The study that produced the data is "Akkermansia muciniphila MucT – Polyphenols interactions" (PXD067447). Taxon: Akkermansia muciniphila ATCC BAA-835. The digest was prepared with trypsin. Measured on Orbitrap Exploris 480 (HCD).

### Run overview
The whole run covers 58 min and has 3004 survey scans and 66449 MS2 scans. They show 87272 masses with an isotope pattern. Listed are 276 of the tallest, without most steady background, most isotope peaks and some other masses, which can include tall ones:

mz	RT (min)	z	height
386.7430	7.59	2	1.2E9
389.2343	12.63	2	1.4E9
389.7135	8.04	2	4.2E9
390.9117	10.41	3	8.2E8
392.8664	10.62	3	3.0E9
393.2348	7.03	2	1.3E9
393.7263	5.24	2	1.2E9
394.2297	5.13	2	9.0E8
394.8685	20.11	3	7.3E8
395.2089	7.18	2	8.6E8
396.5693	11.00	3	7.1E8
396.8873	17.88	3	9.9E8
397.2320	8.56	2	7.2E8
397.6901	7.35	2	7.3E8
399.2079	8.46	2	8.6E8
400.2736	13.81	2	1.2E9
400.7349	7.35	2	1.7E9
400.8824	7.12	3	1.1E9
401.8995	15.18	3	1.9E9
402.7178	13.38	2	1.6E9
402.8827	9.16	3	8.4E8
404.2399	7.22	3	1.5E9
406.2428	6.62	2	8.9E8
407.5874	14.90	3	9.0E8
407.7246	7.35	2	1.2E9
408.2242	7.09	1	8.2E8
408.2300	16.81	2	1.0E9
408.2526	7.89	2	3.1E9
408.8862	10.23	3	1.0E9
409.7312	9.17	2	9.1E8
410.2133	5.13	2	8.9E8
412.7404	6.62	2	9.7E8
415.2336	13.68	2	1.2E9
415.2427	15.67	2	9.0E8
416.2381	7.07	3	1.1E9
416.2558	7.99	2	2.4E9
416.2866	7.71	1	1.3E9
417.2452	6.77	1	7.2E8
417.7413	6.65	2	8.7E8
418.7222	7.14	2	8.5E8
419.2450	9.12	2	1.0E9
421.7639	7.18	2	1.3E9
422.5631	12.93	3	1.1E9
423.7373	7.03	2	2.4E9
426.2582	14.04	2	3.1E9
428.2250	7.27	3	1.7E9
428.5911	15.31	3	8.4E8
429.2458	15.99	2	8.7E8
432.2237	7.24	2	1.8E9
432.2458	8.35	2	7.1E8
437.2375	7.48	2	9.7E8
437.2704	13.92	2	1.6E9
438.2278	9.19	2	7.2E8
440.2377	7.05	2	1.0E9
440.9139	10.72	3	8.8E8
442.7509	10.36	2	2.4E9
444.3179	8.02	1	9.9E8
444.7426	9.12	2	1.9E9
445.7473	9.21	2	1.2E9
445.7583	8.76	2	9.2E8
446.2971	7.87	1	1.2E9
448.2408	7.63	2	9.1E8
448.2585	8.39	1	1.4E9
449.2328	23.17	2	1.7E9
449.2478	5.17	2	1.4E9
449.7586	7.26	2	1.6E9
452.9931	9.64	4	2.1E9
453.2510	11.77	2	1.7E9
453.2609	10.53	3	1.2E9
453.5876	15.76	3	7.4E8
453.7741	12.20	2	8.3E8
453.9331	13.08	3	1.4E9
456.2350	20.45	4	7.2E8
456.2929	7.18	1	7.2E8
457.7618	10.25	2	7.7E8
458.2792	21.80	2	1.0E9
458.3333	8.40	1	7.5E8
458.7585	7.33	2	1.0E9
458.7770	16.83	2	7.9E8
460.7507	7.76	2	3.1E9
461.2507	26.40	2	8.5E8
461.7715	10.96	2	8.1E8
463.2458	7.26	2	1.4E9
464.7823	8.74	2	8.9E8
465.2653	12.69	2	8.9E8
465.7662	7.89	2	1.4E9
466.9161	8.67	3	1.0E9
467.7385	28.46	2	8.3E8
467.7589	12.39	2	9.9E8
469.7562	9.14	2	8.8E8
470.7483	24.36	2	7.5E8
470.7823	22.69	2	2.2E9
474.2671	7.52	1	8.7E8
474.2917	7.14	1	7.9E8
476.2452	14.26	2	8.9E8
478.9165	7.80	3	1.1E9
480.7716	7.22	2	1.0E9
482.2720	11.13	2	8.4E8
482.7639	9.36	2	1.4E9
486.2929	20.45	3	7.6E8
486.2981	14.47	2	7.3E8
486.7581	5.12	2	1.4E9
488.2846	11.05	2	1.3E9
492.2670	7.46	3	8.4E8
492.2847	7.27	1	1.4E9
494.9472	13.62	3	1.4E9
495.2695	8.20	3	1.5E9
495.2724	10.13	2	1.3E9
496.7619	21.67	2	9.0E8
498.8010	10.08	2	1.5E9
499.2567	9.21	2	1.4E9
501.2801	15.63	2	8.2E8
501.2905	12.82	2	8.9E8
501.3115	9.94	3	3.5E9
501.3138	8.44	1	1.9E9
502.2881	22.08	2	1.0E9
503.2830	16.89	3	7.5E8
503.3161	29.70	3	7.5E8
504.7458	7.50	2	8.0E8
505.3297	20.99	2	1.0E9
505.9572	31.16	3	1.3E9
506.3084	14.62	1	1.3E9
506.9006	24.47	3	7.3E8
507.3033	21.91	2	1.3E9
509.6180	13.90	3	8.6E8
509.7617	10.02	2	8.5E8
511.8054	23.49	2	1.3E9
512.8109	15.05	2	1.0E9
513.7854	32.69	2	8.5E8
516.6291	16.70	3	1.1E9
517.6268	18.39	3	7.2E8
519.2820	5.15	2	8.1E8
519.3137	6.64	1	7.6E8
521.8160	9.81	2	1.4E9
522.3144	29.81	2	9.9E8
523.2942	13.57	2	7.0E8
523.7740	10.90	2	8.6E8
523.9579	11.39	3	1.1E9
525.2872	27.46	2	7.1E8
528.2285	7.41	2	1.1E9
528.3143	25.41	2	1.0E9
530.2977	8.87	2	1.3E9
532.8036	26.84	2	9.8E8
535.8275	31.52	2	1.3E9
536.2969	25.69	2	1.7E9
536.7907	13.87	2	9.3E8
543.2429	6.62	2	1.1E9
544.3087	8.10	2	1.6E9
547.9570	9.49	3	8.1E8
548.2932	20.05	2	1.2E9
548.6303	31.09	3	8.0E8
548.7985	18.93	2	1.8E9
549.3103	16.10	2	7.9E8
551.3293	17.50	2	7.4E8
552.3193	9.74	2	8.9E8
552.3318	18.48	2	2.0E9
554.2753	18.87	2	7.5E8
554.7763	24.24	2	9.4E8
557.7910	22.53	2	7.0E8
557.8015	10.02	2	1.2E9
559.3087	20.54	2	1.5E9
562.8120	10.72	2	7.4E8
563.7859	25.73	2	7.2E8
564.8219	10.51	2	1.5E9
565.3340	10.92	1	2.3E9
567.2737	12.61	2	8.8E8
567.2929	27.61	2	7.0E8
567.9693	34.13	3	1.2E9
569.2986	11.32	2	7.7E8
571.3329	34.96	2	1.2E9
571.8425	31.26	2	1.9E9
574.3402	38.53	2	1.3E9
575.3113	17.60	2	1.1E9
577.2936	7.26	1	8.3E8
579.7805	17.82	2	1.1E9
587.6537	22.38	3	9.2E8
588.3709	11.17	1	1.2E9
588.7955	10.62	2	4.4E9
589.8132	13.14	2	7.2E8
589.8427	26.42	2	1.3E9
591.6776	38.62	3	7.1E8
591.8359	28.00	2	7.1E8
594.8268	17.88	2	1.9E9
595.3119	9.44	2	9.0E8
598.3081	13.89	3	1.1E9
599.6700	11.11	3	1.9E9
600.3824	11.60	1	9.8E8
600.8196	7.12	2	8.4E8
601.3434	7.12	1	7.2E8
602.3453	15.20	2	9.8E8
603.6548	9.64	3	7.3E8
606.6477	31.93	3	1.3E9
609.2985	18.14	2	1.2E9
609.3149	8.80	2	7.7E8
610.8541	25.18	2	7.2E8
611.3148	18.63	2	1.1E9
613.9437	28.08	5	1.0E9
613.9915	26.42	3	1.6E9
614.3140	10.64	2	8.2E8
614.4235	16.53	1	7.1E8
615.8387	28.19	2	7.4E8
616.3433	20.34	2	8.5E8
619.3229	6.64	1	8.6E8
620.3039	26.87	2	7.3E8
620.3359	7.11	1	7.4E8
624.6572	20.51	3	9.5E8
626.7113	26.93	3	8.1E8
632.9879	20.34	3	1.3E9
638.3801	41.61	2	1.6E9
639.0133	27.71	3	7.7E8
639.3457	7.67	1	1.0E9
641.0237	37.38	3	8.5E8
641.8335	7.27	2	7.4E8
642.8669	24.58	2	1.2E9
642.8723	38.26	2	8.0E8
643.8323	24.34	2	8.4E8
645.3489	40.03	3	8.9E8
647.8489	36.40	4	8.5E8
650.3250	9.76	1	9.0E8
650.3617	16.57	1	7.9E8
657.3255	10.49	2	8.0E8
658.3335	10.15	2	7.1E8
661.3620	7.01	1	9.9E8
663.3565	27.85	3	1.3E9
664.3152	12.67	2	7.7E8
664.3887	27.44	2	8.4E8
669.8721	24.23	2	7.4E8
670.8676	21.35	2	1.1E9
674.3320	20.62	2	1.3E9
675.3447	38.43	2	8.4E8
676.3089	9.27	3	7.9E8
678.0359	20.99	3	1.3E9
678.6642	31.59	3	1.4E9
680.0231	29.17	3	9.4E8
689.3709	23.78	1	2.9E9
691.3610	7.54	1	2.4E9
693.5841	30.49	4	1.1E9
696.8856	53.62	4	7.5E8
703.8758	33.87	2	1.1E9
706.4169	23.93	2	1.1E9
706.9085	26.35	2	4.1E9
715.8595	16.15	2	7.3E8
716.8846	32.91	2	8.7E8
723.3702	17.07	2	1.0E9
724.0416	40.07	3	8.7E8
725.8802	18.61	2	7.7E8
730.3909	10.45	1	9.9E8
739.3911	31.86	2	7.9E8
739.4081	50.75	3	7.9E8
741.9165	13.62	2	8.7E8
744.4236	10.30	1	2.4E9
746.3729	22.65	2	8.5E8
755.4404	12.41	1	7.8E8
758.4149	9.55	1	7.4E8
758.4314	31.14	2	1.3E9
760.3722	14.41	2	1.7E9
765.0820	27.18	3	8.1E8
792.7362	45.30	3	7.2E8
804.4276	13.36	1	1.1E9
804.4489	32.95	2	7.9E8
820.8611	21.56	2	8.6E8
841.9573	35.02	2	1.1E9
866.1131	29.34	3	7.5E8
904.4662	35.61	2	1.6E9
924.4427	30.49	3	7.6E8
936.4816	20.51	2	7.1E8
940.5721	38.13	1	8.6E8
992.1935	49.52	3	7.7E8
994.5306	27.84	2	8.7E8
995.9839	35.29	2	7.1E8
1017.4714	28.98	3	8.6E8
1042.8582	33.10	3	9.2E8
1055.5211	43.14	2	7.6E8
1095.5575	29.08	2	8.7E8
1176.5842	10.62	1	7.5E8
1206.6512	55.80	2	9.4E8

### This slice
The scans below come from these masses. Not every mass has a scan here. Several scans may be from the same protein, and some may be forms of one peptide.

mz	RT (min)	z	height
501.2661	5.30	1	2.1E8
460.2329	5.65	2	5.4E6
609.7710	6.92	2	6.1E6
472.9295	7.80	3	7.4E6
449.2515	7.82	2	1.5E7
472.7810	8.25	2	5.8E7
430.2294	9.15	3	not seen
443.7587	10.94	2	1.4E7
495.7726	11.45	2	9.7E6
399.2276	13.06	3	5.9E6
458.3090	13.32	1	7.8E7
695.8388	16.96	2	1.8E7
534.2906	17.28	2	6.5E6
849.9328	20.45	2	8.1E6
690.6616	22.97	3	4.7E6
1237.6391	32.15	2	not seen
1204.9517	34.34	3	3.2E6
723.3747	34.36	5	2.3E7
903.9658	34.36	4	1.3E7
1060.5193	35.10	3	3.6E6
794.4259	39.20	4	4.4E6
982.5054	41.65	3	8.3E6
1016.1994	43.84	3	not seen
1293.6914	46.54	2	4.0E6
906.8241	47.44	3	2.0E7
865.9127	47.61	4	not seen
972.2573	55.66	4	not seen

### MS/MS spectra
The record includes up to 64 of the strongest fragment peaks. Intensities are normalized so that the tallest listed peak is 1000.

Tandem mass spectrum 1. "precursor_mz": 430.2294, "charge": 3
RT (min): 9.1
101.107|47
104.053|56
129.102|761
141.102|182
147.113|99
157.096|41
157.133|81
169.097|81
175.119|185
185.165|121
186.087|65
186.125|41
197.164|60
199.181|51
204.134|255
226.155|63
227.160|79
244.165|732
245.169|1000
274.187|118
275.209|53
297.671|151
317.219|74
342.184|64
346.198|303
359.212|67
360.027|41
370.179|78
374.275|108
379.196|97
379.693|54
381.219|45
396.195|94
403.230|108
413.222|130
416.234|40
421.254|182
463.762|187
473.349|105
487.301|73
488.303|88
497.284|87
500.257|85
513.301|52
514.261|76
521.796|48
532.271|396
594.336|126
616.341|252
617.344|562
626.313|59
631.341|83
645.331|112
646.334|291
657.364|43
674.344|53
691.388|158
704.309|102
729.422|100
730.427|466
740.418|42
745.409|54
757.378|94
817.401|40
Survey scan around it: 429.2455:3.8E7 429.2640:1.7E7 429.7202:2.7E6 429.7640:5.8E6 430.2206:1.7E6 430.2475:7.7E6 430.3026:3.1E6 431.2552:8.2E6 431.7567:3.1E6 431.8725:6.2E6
Fragment annotation:
mz,ion
175.119,y1
413.222,y3
500.257,y4
396.195,y3-NH3
101.107,a1
Possible sequences:
- KRFDEISTHR (prob. 90%)
Source protein: Rad50/SbcC-type AAA domain-containing protein (Amuc_0328, B2UMW2)

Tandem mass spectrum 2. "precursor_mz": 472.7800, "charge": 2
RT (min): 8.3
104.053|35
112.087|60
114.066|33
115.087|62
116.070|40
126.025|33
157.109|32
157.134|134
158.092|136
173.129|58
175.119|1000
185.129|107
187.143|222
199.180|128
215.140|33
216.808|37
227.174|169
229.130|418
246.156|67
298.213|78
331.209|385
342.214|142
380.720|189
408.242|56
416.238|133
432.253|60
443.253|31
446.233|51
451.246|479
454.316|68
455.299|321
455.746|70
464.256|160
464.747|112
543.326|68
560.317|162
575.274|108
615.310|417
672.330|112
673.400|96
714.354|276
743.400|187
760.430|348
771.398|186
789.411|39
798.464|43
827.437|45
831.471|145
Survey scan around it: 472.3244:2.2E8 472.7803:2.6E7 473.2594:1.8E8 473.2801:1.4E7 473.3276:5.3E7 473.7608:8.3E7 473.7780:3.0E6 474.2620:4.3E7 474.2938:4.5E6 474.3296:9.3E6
Fragment annotation:
mz,ion
175.119,y1
432.253,y3
560.317,y4
673.400,y5
760.430,y6
380.720,y6++
831.471,y7
416.238,y7++
185.129,b2
157.109,y1-H2O
158.092,y1-NH3
743.400,y6-NH3
157.134,a2
112.087,imm. R-NH3
Possible sequences:
- LASIQKER (prob. 99%)
Source protein: Rad50/SbcC-type AAA domain-containing protein (Amuc_0328, B2UMW2)
Likely co-fragmented peptide: TLREDGVR, 2+, precursor 473.26. Ions: b2 215.140, y3 331.209, y4 446.233, b5 615.310, b6 672.330, b7 771.398

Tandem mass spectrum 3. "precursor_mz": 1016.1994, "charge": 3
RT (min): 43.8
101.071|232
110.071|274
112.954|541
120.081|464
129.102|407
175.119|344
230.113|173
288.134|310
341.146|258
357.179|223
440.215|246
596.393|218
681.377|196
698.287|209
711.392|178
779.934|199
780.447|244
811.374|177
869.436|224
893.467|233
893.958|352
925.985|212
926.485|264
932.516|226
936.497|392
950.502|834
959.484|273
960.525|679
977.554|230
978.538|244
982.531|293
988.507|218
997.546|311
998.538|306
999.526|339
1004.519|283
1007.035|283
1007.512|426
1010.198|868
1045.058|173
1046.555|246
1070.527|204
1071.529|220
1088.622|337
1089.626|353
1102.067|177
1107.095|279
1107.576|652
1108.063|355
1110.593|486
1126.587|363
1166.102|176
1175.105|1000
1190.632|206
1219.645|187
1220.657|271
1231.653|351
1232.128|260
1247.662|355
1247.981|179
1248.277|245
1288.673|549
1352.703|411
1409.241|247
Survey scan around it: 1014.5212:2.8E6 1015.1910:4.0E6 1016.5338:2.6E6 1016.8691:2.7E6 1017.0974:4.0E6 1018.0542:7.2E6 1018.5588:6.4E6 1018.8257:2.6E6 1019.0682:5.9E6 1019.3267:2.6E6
Fragment annotation:
mz,ion
175.119,y1
711.392,y11++
869.436,y14++
925.985,y15++
982.531,y16++
1046.555,y17++
1110.593,y18++
1175.105,y19++
1231.653,y20++
1288.673,y21++
1352.703,y22++
1409.241,y23++
230.113,b2
1102.067,y18-NH3++
1166.102,y19-H2O++
101.071,a1
1010.198,precursor-H2O+++
357.179,int(NIE)
120.081,imm. F
926.485,y15++ iso1
Possible sequences:
- QTIQNIEQQIINSDTEFTKIELERR (prob. 99%)
Source protein: Rad50/SbcC-type AAA domain-containing protein (Amuc_0328, B2UMW2)

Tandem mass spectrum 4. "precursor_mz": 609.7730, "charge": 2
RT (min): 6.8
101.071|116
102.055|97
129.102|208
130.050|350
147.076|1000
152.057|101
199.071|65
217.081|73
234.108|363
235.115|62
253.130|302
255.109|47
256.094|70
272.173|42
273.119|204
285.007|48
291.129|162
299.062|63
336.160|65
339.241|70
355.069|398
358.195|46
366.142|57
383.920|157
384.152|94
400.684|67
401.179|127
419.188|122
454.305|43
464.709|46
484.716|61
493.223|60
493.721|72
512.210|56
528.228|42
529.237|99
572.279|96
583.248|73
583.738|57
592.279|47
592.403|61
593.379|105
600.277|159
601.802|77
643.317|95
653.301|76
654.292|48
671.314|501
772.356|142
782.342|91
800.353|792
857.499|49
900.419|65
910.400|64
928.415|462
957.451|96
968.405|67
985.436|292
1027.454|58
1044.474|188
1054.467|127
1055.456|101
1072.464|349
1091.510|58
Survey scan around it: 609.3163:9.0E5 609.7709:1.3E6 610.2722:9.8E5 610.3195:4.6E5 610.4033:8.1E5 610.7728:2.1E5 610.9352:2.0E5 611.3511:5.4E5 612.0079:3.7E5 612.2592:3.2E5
Fragment annotation:
mz,ion
147.076,y1
234.108,y2
291.129,y3
419.188,y4
529.237,b4
600.277,b5
671.314,b6
336.160,b6++
800.353,b7
400.684,b7++
928.415,b8
464.709,b8++
985.436,b9
493.223,b9++
1072.464,b10
130.050,y1-NH3
217.081,y2-NH3
273.119,y3-H2O
401.179,y4-H2O
512.210,b4-NH3
583.248,b5-NH3
653.301,b6-H2O
654.292,b6-NH3
782.342,b7-H2O
910.400,b8-H2O
968.405,b9-NH3
484.716,b9-NH3++
1054.467,b10-H2O
1055.456,b10-NH3
528.228,b10-NH3++
102.055,a1
572.279,a5
643.317,a6
772.356,a7
900.419,a8
1044.474,a10
101.071,imm. Q
493.721,b9++ iso1
Possible sequences:
- ERENAAEQGSQ (prob. 98%)
Source protein: Glycosyl transferase family 51 (Amuc_1241, B2URI1)

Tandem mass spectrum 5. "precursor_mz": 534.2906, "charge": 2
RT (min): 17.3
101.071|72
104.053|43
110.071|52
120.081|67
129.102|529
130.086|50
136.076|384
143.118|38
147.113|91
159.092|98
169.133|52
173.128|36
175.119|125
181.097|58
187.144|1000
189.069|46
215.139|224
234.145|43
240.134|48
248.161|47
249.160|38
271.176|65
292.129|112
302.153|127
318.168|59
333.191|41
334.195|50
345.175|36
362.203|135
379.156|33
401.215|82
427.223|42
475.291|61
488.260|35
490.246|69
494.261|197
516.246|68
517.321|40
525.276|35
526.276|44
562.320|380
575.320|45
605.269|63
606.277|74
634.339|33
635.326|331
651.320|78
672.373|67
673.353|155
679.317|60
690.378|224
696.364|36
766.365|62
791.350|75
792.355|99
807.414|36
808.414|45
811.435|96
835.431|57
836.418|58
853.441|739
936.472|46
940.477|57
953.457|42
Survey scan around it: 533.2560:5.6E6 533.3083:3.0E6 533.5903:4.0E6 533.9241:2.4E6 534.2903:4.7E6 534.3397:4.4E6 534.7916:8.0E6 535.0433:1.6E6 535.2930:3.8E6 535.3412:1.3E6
Fragment annotation:
mz,ion
147.113,y1
248.161,y2
362.203,y3
475.291,y4
562.320,y5
690.378,y6
853.441,y7
427.223,y7++
215.139,b2
129.102,y1-H2O
130.086,y1-NH3
345.175,y3-NH3
672.373,y6-H2O
673.353,y6-NH3
835.431,y7-H2O
836.418,y7-NH3
187.144,a2
292.129,int(YQ)
101.071,imm. Q
136.076,imm. Y
Possible sequences:
- TLYQSINTK (prob. 99%)
Source protein: Rad50/SbcC-type AAA domain-containing protein (Amuc_0328, B2UMW2)
Likely co-fragmented peptide: RGTNSYKWDSMPR, 3+, precursor 533.26. Ions: y1 175.119, y4 490.246, y5 605.269, b6 679.317, y6 791.350, b7 807.414

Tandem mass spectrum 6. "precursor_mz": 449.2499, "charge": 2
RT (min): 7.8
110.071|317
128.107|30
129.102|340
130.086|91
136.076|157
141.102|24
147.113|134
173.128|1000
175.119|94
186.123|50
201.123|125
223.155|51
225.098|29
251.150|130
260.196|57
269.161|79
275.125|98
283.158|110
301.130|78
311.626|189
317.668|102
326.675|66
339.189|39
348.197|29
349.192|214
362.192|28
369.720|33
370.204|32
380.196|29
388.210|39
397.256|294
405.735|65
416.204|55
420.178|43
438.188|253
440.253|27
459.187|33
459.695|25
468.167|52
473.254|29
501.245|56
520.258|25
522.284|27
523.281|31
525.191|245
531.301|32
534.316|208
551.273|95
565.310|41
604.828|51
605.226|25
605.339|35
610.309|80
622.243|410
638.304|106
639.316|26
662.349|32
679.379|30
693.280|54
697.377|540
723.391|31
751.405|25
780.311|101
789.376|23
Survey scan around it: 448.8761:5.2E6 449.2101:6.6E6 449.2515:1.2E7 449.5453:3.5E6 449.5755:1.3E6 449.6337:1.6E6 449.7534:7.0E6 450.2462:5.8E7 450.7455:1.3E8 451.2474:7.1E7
Fragment annotation:
mz,ion
147.113,y1
260.196,y2
397.256,y3
534.316,y4
697.377,y5
349.192,y5++
405.735,y6++
201.123,b2
501.245,b4
638.304,b5
129.102,y1-H2O
130.086,y1-NH3
173.128,a2
473.254,a4
610.309,a5
223.155,int(HI-CO)
251.150,int(HI)
275.125,int(HH)
301.130,int(YH)
388.210,int(HHI)
438.188,int(YHH)
551.273,int(IYHH)
110.071,imm. H
136.076,imm. Y
Possible sequences:
- SIYHHIK (prob. 99%)
Source protein: Rad50/SbcC-type AAA domain-containing protein (Amuc_0328, B2UMW2)
Likely co-fragmented peptide: GKEIHSAPGCSCR, 3+, precursor 448.88. Ions: y1 175.119, b2 186.123, y4 468.167, y5 525.191, b5 565.310, y6 622.243, y7 693.280, y8 780.311

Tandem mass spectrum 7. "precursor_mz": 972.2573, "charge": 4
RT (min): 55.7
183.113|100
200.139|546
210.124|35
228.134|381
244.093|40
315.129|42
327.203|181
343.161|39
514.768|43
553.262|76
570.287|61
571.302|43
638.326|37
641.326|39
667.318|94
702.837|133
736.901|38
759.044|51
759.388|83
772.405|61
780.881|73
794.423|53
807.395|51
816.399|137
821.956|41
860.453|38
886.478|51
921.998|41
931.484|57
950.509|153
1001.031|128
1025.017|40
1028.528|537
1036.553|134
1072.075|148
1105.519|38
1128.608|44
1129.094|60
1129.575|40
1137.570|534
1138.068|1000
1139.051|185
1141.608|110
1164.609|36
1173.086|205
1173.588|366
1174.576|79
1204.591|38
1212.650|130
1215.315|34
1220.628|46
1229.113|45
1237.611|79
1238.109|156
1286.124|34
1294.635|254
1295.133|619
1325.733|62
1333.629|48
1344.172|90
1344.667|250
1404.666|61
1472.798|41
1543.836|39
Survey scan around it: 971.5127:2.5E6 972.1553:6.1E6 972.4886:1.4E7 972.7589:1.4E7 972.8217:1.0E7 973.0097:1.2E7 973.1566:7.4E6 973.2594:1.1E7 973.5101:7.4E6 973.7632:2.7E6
Fragment annotation: -
Possible sequences: unassigned

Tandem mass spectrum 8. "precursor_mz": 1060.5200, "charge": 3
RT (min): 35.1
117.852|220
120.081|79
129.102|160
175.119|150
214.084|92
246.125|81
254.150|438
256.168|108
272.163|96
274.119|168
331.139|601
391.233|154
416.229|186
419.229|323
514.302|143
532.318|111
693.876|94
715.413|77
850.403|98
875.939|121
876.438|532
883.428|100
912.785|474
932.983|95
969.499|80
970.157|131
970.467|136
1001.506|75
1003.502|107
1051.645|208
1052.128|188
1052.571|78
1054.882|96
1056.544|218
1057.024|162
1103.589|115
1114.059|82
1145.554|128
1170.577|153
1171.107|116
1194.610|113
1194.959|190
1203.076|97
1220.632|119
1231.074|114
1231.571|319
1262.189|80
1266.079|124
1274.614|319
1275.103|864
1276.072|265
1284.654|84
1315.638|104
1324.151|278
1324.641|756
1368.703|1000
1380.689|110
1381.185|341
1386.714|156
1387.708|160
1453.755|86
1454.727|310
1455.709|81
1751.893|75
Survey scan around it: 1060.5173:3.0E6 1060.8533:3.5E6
Fragment annotation:
mz,ion
175.119,y1
715.413,y6
1386.714,y11
693.876,y11++
1001.506,y16++
1145.554,y19++
1203.076,y20++
1231.571,y21++
1275.103,y22++
1324.641,y23++
1381.185,y24++
272.163,b3
419.229,b4
532.318,b5
1315.638,b13
1368.703,y11-H2O
1266.079,y22-H2O++
254.150,b3-H2O
514.302,b5-H2O
120.081,imm. F
1387.708,y11 iso1
Possible sequences:
- ATVFIVSGDNSSHAYN[Deamidated]EPEWMKQALVER (prob. 50%)
- ATVFIVSGDNSSHAYNEPEWMKQALVER picked at isotope +1 (prob. 35%)
- ATVFIVSGDN[Deamidated]SSHAYNEPEWMKQALVER (prob. 5%)
Source protein: DUF218 domain-containing protein (Amuc_1706, B2UMG8)

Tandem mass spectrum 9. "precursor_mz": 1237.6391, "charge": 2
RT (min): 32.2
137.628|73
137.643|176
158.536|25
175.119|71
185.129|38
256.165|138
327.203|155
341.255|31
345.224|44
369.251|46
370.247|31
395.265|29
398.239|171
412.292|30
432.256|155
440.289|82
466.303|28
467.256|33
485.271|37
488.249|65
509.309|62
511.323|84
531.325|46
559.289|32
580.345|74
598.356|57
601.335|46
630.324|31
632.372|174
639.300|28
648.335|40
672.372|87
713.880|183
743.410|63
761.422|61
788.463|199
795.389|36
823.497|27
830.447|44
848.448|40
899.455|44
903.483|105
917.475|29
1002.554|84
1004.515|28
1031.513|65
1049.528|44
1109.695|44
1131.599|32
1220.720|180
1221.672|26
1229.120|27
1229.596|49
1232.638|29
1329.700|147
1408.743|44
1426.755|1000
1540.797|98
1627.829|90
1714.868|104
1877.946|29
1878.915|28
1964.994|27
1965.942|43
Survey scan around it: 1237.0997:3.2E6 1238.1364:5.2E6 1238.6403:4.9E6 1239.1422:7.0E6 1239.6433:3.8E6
Fragment annotation:
mz,ion
175.119,y1
185.129,b2
256.165,b3
369.251,b4
440.289,b5
511.323,b6
341.255,a4
412.292,a5
1229.120,precursor-NH3++
Possible sequences:
- ALAIAAHEGMAAWAVSAPDVPNRR (prob. 75%)
Source protein: DUF218 domain-containing protein (Amuc_1706, B2UMG8), if the peptide is right

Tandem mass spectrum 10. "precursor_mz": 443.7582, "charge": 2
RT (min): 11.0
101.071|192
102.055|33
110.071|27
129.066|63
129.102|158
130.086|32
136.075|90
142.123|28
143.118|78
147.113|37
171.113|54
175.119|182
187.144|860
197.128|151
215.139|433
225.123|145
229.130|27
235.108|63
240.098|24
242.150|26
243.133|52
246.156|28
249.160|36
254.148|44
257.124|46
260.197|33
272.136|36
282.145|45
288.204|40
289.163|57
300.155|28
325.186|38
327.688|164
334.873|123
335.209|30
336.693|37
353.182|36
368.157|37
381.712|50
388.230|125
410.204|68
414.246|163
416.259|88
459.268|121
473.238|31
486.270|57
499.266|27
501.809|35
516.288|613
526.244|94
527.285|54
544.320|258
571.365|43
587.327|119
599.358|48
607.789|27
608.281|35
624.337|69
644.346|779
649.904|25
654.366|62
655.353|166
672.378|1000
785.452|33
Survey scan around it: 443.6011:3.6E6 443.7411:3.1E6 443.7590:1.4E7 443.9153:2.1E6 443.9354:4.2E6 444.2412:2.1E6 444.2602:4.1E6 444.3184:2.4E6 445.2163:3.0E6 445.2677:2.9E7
Fragment annotation:
mz,ion
175.119,y1
288.204,y2
416.259,y3
544.320,y4
672.378,y5
336.693,y5++
215.139,b2
655.353,y5-NH3
197.128,b2-H2O
325.186,b3-H2O
187.144,a2
229.130,int(QQ-CO)
242.150,int(IQ)
257.124,int(QQ)
101.071,imm. Q
Possible sequences:
- TIQQQIR (prob. 99%)
Source protein: Rad50/SbcC-type AAA domain-containing protein (Amuc_0328, B2UMW2)
Likely co-fragmented peptide: ELGAGAVNR, 2+, precursor 443.74. Ions: b2 243.133, y2 289.163, b3 300.155, y3 388.230, y4 459.268, y5 516.288, y6 587.327, y7 644.346

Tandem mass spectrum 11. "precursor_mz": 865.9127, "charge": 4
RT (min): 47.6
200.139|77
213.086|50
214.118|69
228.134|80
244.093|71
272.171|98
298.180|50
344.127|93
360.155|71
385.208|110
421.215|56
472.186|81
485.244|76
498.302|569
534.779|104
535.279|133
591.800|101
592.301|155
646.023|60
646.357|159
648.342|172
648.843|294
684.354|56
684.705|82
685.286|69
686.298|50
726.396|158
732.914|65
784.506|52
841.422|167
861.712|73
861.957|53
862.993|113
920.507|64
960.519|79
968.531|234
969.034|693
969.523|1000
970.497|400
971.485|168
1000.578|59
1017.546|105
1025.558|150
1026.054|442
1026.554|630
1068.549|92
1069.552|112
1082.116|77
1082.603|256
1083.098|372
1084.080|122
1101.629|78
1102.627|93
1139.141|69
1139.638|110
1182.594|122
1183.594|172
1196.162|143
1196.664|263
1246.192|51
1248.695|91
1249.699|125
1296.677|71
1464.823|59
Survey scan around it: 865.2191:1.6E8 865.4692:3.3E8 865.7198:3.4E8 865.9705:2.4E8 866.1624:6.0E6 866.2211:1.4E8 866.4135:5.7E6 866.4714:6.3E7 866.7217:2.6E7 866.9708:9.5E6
Fragment annotation: -
Possible sequences: no peptide assigned
Seems to contain ions of: RLDIPMDQVNLLNPDFLSKFTSETGKILPR, 4+, precursor 865.22. Ions: y2 272.171, b4 498.302, b6 726.396, y7 784.506, b7 841.422, y9 1000.578, b9 1068.549, y10 1101.629, b10 1182.594, y11 1248.695

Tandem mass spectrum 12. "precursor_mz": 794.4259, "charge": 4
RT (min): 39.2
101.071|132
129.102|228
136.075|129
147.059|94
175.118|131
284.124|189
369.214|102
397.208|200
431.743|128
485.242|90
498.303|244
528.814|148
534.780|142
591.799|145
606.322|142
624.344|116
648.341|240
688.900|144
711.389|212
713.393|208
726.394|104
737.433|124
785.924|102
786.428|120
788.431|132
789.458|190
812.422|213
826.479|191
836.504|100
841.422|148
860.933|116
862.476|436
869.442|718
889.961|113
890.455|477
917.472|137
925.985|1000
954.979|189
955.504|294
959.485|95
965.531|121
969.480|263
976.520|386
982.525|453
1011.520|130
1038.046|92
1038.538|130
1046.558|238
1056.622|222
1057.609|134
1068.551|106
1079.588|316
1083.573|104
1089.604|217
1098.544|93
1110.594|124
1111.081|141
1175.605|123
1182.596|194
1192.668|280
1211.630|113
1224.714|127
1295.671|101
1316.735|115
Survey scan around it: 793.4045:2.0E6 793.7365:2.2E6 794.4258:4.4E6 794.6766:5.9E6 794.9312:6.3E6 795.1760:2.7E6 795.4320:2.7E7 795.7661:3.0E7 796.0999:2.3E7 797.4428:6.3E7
Relative to scan 3, this peptide measures about 128.10 Da heavier. Recurring here: that scan's y1, y11++, y14++, y15++, y16++, y17++ and y18++.
Fragment annotation:
mz,ion
175.118,y1
711.389,y11++
812.422,y13++
869.442,y14++
925.985,y15++
982.525,y16++
1046.558,y17++
1110.594,y18++
713.393,b6
826.479,b7
1083.573,b9
1211.630,b10
606.322,b10++
860.933,y14-NH3++
917.472,y15-NH3++
1038.046,y17-NH3++
101.071,imm. Q
Possible sequences:
- KQTIQNIEQQIINSDTEFTKIELERR (prob. 90%)
Source protein: Rad50/SbcC-type AAA domain-containing protein (Amuc_0328, B2UMW2)

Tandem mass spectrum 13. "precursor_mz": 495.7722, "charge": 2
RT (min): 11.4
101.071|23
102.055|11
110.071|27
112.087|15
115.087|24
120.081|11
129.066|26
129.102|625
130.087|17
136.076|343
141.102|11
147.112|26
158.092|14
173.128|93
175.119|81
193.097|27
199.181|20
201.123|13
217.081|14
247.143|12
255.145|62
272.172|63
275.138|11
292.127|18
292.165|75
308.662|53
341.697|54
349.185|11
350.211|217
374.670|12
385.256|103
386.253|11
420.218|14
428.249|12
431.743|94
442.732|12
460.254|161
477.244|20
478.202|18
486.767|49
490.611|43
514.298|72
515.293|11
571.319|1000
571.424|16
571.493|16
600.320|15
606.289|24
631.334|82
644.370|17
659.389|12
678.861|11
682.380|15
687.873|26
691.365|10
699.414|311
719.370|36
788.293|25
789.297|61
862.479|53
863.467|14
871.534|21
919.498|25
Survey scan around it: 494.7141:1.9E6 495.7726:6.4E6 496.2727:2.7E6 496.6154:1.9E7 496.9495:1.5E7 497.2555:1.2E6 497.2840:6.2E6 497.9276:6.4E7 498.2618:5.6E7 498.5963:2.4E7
Fragment annotation:
mz,ion
175.119,y1
272.172,y2
385.256,y3
514.298,y4
571.319,y5
699.414,y6
350.211,y6++
862.479,y7
431.743,y7++
919.498,y8
460.254,y8++
129.066,b2
292.127,b3
477.244,b5
606.289,b6
719.370,b7
158.092,y1-NH3
255.145,y2-NH3
682.380,y6-NH3
341.697,y6-NH3++
101.071,a2
486.767,precursor-H2O++
292.165,int(YK)
349.185,int(GYK)
428.249,int(KGEL)
102.055,imm. E
112.087,imm. R-NH3
136.076,imm. Y
Possible sequences:
- AGYKGELPR (prob. 99%)
Source protein: Glycosyl transferase family 51 (Amuc_1241, B2URI1)

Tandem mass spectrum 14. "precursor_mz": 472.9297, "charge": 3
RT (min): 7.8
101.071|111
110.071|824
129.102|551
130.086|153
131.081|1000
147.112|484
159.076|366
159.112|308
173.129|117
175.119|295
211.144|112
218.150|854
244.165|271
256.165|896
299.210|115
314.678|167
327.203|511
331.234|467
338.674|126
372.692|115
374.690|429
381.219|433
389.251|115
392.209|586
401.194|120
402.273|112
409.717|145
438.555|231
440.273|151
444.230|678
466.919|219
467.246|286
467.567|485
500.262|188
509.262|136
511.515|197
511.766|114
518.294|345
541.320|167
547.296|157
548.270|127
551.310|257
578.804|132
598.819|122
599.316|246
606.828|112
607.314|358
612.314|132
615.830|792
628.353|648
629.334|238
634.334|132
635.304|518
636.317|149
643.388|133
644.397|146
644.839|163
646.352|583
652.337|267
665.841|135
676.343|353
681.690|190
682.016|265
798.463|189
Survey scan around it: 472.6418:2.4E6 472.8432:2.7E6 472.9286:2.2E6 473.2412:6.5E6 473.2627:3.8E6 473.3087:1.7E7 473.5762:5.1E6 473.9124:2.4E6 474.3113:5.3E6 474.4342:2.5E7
Fragment annotation:
mz,ion
147.112,y1
440.273,y3
541.320,y4
628.353,y5
314.678,y5++
644.839,y10++
547.296,b4
676.343,b5
338.674,b5++
129.102,y1-H2O
130.086,y1-NH3
466.919,precursor-H2O+++
467.246,precursor-NH3+++
110.071,imm. H
Possible sequences:
- KRFDEISTHRK (prob. 99%)
Source protein: Rad50/SbcC-type AAA domain-containing protein (Amuc_0328, B2UMW2)

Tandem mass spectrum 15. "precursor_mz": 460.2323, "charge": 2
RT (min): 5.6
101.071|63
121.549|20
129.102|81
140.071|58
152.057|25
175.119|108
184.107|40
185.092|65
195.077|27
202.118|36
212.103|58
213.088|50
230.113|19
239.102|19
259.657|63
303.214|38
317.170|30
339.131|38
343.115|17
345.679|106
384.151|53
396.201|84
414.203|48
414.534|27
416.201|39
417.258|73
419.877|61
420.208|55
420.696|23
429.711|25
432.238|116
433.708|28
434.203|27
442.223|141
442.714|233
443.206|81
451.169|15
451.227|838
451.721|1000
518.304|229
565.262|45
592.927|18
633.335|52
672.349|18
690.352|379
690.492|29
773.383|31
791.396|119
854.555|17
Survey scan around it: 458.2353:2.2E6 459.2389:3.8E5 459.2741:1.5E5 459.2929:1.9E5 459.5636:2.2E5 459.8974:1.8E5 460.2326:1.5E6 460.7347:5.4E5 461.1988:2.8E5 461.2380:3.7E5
Fragment annotation:
mz,ion
175.119,y1
303.214,y2
417.258,y3
518.304,y4
259.657,y4++
633.335,y5
317.170,y5++
690.352,y6
345.679,y6++
791.396,y7
396.201,y7++
230.113,b2
672.349,y6-H2O
773.383,y7-H2O
212.103,b2-H2O
213.088,b2-NH3
384.151,b4-H2O
101.071,a1
202.118,a2
451.227,precursor-H2O++
451.721,precursor-NH3++
Possible sequences:
- QTGDTNKR (prob. 99%)
Source protein: Rad50/SbcC-type AAA domain-containing protein (Amuc_0328, B2UMW2)

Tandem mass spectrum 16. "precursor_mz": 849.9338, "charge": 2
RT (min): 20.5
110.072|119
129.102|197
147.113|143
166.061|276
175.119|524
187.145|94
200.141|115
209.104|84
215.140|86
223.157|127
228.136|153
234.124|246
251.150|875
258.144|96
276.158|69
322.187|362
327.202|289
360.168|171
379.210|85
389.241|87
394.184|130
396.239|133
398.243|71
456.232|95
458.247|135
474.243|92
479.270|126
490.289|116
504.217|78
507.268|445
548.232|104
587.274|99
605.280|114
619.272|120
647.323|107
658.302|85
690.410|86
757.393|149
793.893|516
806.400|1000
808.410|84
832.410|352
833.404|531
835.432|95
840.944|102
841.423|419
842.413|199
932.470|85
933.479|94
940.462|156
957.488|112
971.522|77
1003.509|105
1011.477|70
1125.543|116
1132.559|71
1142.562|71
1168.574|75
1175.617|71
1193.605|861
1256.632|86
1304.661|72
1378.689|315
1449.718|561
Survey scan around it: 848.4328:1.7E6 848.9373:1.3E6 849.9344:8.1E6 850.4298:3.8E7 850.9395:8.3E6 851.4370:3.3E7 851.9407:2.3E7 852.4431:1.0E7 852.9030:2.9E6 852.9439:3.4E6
Fragment annotation:
mz,ion
175.119,y1
957.488,y8
1142.562,y10
228.136,b2
327.202,b3
458.247,b4
842.413,y7-H2O
940.462,y8-NH3
1011.477,y9-NH3
1125.543,y10-NH3
200.141,a2
840.944,precursor-H2O++
841.423,precursor-NH3++
Possible sequences:
- NLVMVNAPSPEESRR (prob. 90%)
Source protein: Glycosyl transferase family 51 (Amuc_1241, B2URI1)
Likely co-fragmented peptide: IHAGQPYNESLTLEK, 2+, precursor 850.44. Ions: y1 147.113, b2 251.150, y2 276.158, b3 322.187, b4 379.210, y3 389.241, y4 490.289, b5 507.268, y6 690.410, y12 1378.689

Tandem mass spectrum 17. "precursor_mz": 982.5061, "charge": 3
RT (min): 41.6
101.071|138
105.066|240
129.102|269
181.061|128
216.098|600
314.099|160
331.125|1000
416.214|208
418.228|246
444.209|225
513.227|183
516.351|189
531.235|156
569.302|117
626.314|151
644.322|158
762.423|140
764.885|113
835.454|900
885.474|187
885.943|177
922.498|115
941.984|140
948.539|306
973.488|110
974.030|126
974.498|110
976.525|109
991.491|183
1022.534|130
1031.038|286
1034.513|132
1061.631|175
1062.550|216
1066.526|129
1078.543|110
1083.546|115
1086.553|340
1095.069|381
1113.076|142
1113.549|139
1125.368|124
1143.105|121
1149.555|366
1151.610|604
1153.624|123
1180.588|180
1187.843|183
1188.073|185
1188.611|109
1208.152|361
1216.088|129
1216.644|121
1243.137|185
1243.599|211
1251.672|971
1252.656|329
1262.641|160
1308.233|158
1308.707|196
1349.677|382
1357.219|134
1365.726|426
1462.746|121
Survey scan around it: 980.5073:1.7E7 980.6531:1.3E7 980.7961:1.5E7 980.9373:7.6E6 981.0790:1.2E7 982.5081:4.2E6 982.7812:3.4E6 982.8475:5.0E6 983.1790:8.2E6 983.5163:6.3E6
Fragment annotation:
mz,ion
516.351,y4
762.423,y6
991.491,y8
1149.555,y10
1262.641,y11
1349.677,y12
1462.746,y13
974.030,y17++
1031.038,y18++
1095.069,y19++
1151.610,y20++
1208.152,y21++
1251.672,y22++
1365.726,y24++
216.098,b2
331.125,b3
444.209,b4
531.235,b5
644.322,b6
885.474,b8
129.102,y1-H2O
973.488,y8-H2O
1022.534,y18-NH3++
1086.553,y19-NH3++
1143.105,y20-NH3++
1243.137,y22-NH3++
1357.219,y24-NH3++
314.099,b3-NH3
513.227,b5-H2O
626.314,b6-H2O
1083.546,b20-H2O++
416.214,a4
976.525,precursor-H2O+++
101.071,imm. Q
974.498,y8-H2O iso1
Possible sequences:
- SQDISLLQNEINKISLSANDMDKQLK (prob. 90%)
Source protein: Rad50/SbcC-type AAA domain-containing protein (Amuc_0328, B2UMW2)

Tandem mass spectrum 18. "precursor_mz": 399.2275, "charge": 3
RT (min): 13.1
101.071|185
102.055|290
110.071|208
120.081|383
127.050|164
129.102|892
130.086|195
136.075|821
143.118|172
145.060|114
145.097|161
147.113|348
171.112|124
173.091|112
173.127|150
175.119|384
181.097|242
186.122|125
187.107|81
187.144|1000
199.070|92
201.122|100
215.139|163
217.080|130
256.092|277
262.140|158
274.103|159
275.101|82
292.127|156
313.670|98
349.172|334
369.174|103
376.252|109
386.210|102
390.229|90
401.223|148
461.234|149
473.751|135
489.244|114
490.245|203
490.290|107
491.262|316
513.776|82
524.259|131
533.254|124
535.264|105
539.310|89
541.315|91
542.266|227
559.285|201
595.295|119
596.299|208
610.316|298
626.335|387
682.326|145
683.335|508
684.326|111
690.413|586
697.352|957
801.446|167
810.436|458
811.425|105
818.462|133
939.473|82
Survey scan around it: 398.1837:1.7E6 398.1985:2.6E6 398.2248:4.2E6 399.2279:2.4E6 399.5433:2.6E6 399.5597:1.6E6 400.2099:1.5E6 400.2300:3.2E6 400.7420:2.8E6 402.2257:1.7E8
Relative to scan 5, the neutral mass is about 128.09 Da heavier. Recurring here: scan 5's b2 and y1. Moved by the same mass, divided by the ion's charge: scan 5's y2 to 376.252 (y3 here), y3 to 490.290 (y4 here), y5 to 690.413 (y6 here), y6 to 818.462 (y7 here), y7++ to 491.262 (y8++ here).
Fragment annotation:
mz,ion
147.113,y1
376.252,y3
490.290,y4
690.413,y6
818.462,y7
491.262,y8++
215.139,b2
129.102,y1-H2O
130.086,y1-NH3
801.446,y7-NH3
401.223,y7-NH3++
539.310,y9-NH3++
489.244,b4-NH3
187.144,a2
101.071,imm. Q
136.075,imm. Y
Possible sequences:
- TLYQSINTKK (prob. 99%)
Source protein: Rad50/SbcC-type AAA domain-containing protein (Amuc_0328, B2UMW2)

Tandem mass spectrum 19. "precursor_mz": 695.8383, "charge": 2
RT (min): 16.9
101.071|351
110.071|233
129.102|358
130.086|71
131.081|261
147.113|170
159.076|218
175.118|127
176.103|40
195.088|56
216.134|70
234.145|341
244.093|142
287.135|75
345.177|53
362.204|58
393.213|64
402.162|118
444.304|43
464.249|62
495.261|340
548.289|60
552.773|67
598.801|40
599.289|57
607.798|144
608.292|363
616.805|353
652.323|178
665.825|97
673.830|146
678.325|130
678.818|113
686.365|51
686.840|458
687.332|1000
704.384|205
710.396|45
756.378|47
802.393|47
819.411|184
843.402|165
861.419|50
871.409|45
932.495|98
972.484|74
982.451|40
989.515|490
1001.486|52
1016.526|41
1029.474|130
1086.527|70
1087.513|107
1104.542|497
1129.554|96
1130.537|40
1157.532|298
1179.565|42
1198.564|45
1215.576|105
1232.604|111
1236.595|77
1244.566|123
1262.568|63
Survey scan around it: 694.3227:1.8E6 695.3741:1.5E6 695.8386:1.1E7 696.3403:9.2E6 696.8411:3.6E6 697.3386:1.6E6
Fragment annotation:
mz,ion
147.113,y1
234.145,y2
362.204,y3
548.289,y4
704.384,y5
819.411,y6
932.495,y7
989.515,y8
495.261,y8++
1104.542,y9
552.773,y9++
1232.604,y10
616.805,y10++
652.323,y11++
159.076,b2
287.135,b3
402.162,b4
843.402,b8
1029.474,b9
1157.532,b10
1244.566,b11
129.102,y1-H2O
130.086,y1-NH3
216.134,y2-H2O
345.177,y3-NH3
972.484,y8-NH3
1086.527,y9-H2O
1087.513,y9-NH3
1215.576,y10-NH3
607.798,y10-H2O++
608.292,y10-NH3++
131.081,a2
1001.486,a9
686.840,precursor-H2O++
687.332,precursor-NH3++
244.093,int(QD)
101.071,imm. Q
Possible sequences:
- SAQDGLDRWQSK (prob. 99%)
Source protein: Glycosyl transferase family 51 (Amuc_1241, B2URI1)

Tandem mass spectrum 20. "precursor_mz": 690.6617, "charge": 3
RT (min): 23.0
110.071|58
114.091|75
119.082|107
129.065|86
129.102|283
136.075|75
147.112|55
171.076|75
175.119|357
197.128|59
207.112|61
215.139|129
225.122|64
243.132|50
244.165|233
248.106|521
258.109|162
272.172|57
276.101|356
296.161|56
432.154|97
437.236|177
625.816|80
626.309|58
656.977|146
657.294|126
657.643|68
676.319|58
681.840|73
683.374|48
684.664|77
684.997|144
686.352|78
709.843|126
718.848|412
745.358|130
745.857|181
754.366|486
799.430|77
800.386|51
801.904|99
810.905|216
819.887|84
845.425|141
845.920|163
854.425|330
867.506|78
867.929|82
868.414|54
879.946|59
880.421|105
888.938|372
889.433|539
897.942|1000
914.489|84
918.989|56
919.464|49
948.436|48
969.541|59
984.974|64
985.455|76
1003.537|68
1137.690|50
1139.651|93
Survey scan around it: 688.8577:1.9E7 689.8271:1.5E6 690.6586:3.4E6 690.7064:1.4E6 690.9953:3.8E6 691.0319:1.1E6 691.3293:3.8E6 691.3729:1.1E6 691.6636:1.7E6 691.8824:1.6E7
Fragment annotation:
mz,ion
175.119,y1
437.236,y7++
625.816,y10++
718.848,y12++
754.366,y13++
810.905,y14++
854.425,y15++
897.942,y16++
656.977,y17+++
276.101,b2
948.436,b17++
709.843,y12-H2O++
745.358,y13-H2O++
745.857,y13-NH3++
801.904,y14-H2O++
845.425,y15-H2O++
888.938,y16-H2O++
889.433,y16-NH3++
432.154,b4-H2O
248.106,a2
129.065,int(AG)
258.109,int(AGE)
136.075,imm. Y
845.920,y15-H2O++ iso1
Possible sequences:
- TC[Propionamide]SSLAGEVYDRAEEGRR (prob. 75%)
Source protein: Glycosyl transferase family 51 (Amuc_1241, B2URI1), if the peptide is right

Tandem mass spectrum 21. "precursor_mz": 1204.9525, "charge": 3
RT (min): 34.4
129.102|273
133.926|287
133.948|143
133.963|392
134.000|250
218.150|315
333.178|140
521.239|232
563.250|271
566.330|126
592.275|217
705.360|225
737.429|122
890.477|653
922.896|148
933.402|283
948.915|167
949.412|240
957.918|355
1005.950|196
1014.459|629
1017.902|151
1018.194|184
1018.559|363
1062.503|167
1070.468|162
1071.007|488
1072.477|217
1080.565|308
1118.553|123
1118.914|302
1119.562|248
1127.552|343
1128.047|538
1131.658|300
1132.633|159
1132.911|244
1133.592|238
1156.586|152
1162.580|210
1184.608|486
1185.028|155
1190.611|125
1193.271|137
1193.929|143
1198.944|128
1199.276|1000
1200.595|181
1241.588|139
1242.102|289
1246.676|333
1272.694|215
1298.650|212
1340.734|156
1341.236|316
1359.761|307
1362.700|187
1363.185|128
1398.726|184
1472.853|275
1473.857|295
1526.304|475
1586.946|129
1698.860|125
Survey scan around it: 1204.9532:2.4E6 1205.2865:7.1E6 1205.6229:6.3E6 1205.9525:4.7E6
Fragment annotation:
mz,ion
218.150,y2
333.178,y3
521.239,y5
592.275,y6
705.360,y7
890.477,y9
1018.559,y10
1131.658,y11
566.330,y11++
1246.676,y12
1359.761,y13
1472.853,y14
1340.734,y26++
563.250,b5
933.402,b9
1070.468,b10
957.918,b19++
1014.459,b20++
1071.007,b21++
1127.552,b22++
1241.588,b24++
129.102,y1-H2O
948.915,b19-H2O++
949.412,b19-NH3++
1005.950,b20-NH3++
1062.503,b21-NH3++
1118.553,b22-H2O++
1198.944,precursor-H2O+++
1199.276,precursor-NH3+++
1128.047,b22++ iso1
1341.236,y26++ iso1
1473.857,y14 iso1
Possible sequences:
- MKDTSPSADHSTANQGNTALILIDLKGKLAGMDAK (prob. 90%)
Source protein: Rad50/SbcC-type AAA domain-containing protein (Amuc_0328, B2UMW2)

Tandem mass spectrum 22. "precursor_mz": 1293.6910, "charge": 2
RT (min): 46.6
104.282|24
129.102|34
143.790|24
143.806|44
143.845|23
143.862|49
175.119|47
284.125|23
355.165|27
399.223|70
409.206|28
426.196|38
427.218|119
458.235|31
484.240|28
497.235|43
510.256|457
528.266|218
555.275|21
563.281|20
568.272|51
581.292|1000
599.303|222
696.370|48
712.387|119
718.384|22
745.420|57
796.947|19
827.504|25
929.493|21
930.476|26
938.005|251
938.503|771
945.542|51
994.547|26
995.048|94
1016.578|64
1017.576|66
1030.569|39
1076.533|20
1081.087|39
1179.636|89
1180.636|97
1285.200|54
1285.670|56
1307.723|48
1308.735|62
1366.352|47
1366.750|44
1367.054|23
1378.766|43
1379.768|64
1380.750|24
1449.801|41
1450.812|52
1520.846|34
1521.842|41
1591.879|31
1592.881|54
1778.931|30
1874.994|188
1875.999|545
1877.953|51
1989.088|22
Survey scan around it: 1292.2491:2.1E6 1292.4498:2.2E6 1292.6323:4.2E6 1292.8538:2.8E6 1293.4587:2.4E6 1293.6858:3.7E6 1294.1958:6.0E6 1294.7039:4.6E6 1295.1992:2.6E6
Fragment annotation: -
Possible sequences: unknown

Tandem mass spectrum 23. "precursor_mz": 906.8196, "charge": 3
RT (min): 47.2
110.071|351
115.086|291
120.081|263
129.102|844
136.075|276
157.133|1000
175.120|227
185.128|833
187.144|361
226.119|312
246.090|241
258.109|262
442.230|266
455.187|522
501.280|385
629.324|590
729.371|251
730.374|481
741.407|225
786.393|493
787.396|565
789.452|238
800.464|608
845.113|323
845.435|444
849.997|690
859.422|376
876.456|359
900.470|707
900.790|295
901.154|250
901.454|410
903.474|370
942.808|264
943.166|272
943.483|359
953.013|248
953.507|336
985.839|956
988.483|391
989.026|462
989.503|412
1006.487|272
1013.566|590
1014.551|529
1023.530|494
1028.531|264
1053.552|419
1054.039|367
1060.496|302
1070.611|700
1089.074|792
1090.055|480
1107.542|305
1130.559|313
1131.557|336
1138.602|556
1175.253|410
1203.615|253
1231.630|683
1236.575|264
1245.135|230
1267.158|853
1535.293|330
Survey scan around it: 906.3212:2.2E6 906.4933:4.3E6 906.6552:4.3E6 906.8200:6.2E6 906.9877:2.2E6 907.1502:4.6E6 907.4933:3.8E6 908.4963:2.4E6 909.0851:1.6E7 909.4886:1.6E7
Fragment annotation:
mz,ion
175.120,y1
1231.630,y23++
1267.158,y24++
185.128,b2
1130.559,y21-H2O++
157.133,a2
900.470,precursor-H2O+++
900.790,precursor-NH3+++
110.071,imm. H
Possible sequences:
- ALAIAAHEGMAAWAVSAPDVPNRRSR picked at isotope +1 (prob. 60%)
Source protein: DUF218 domain-containing protein (Amuc_1706, B2UMG8), if the peptide is right

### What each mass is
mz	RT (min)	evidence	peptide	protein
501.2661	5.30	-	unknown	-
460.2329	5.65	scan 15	QTGDTNKR	Rad50/SbcC-type AAA domain-containing protein (B2UMW2)
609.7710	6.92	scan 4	ERENAAEQGSQ	Glycosyl transferase family 51 (B2URI1)
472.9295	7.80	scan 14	KRFDEISTHRK	Rad50/SbcC-type AAA domain-containing protein (B2UMW2)
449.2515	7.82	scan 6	SIYHHIK	Rad50/SbcC-type AAA domain-containing protein (B2UMW2)
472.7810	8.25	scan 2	LASIQKER	Rad50/SbcC-type AAA domain-containing protein (B2UMW2)
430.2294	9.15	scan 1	KRFDEISTHR	Rad50/SbcC-type AAA domain-containing protein (B2UMW2)
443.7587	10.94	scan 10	TIQQQIR	Rad50/SbcC-type AAA domain-containing protein (B2UMW2)
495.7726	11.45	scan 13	AGYKGELPR	Glycosyl transferase family 51 (B2URI1)
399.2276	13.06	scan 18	TLYQSINTKK	Rad50/SbcC-type AAA domain-containing protein (B2UMW2)
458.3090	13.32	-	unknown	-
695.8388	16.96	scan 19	SAQDGLDRWQSK	Glycosyl transferase family 51 (B2URI1)
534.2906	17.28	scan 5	TLYQSINTK	Rad50/SbcC-type AAA domain-containing protein (B2UMW2)
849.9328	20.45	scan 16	NLVMVNAPSPEESRR	Glycosyl transferase family 51 (B2URI1)
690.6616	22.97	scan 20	TC[Propionamide]SSLAGEVYDRAEEGRR (uncertain)	Glycosyl transferase family 51 (B2URI1), if the peptide is right
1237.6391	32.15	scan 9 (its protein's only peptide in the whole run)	ALAIAAHEGMAAWAVSAPDVPNRR (uncertain)	DUF218 domain-containing protein (B2UMG8), if the peptide is right (rests on one peptide)
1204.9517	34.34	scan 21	MKDTSPSADHSTANQGNTALILIDLKGKLAGMDAK	Rad50/SbcC-type AAA domain-containing protein (B2UMW2)
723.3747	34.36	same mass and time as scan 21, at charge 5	MKDTSPSADHSTANQGNTALILIDLKGKLAGMDAK	Rad50/SbcC-type AAA domain-containing protein (B2UMW2)
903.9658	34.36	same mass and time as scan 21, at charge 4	MKDTSPSADHSTANQGNTALILIDLKGKLAGMDAK	Rad50/SbcC-type AAA domain-containing protein (B2UMW2)
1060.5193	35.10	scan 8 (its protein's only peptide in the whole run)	ATVFIVSGDNSSHAYN[Deamidated]EPEWMKQALVER (uncertain)	DUF218 domain-containing protein (B2UMG8) (rests on one peptide)
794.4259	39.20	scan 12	KQTIQNIEQQIINSDTEFTKIELERR	Rad50/SbcC-type AAA domain-containing protein (B2UMW2)
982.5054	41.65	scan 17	SQDISLLQNEINKISLSANDMDKQLK	Rad50/SbcC-type AAA domain-containing protein (B2UMW2)
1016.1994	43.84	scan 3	QTIQNIEQQIINSDTEFTKIELERR	Rad50/SbcC-type AAA domain-containing protein (B2UMW2)
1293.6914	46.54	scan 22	unknown	-
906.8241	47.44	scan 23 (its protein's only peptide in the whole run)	ALAIAAHEGMAAWAVSAPDVPNRRSR picked at isotope +1 (uncertain)	DUF218 domain-containing protein (B2UMG8), if the peptide is right (rests on one peptide)
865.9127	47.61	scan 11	unknown	-
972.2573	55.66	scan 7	unknown	-

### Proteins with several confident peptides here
- Scans 1, 2, 3, 5, 6, 10, 12, 14, 15, 17, 18 and 21: 12 peptides of Rad50/SbcC-type AAA domain-containing protein (Amuc_0328, B2UMW2). These scans cover residues 253-295, 299-324, 395-447, 532-539 and 659-665 of its 671 residues.
- Scans 4, 13, 16 and 19: 4 peptides of Glycosyl transferase family 51 (Amuc_1241, B2URI1). These scans cover residues 364-375, 421-429, 473-487 and 587-597 of its 597 residues. Scan 20 may belong here too.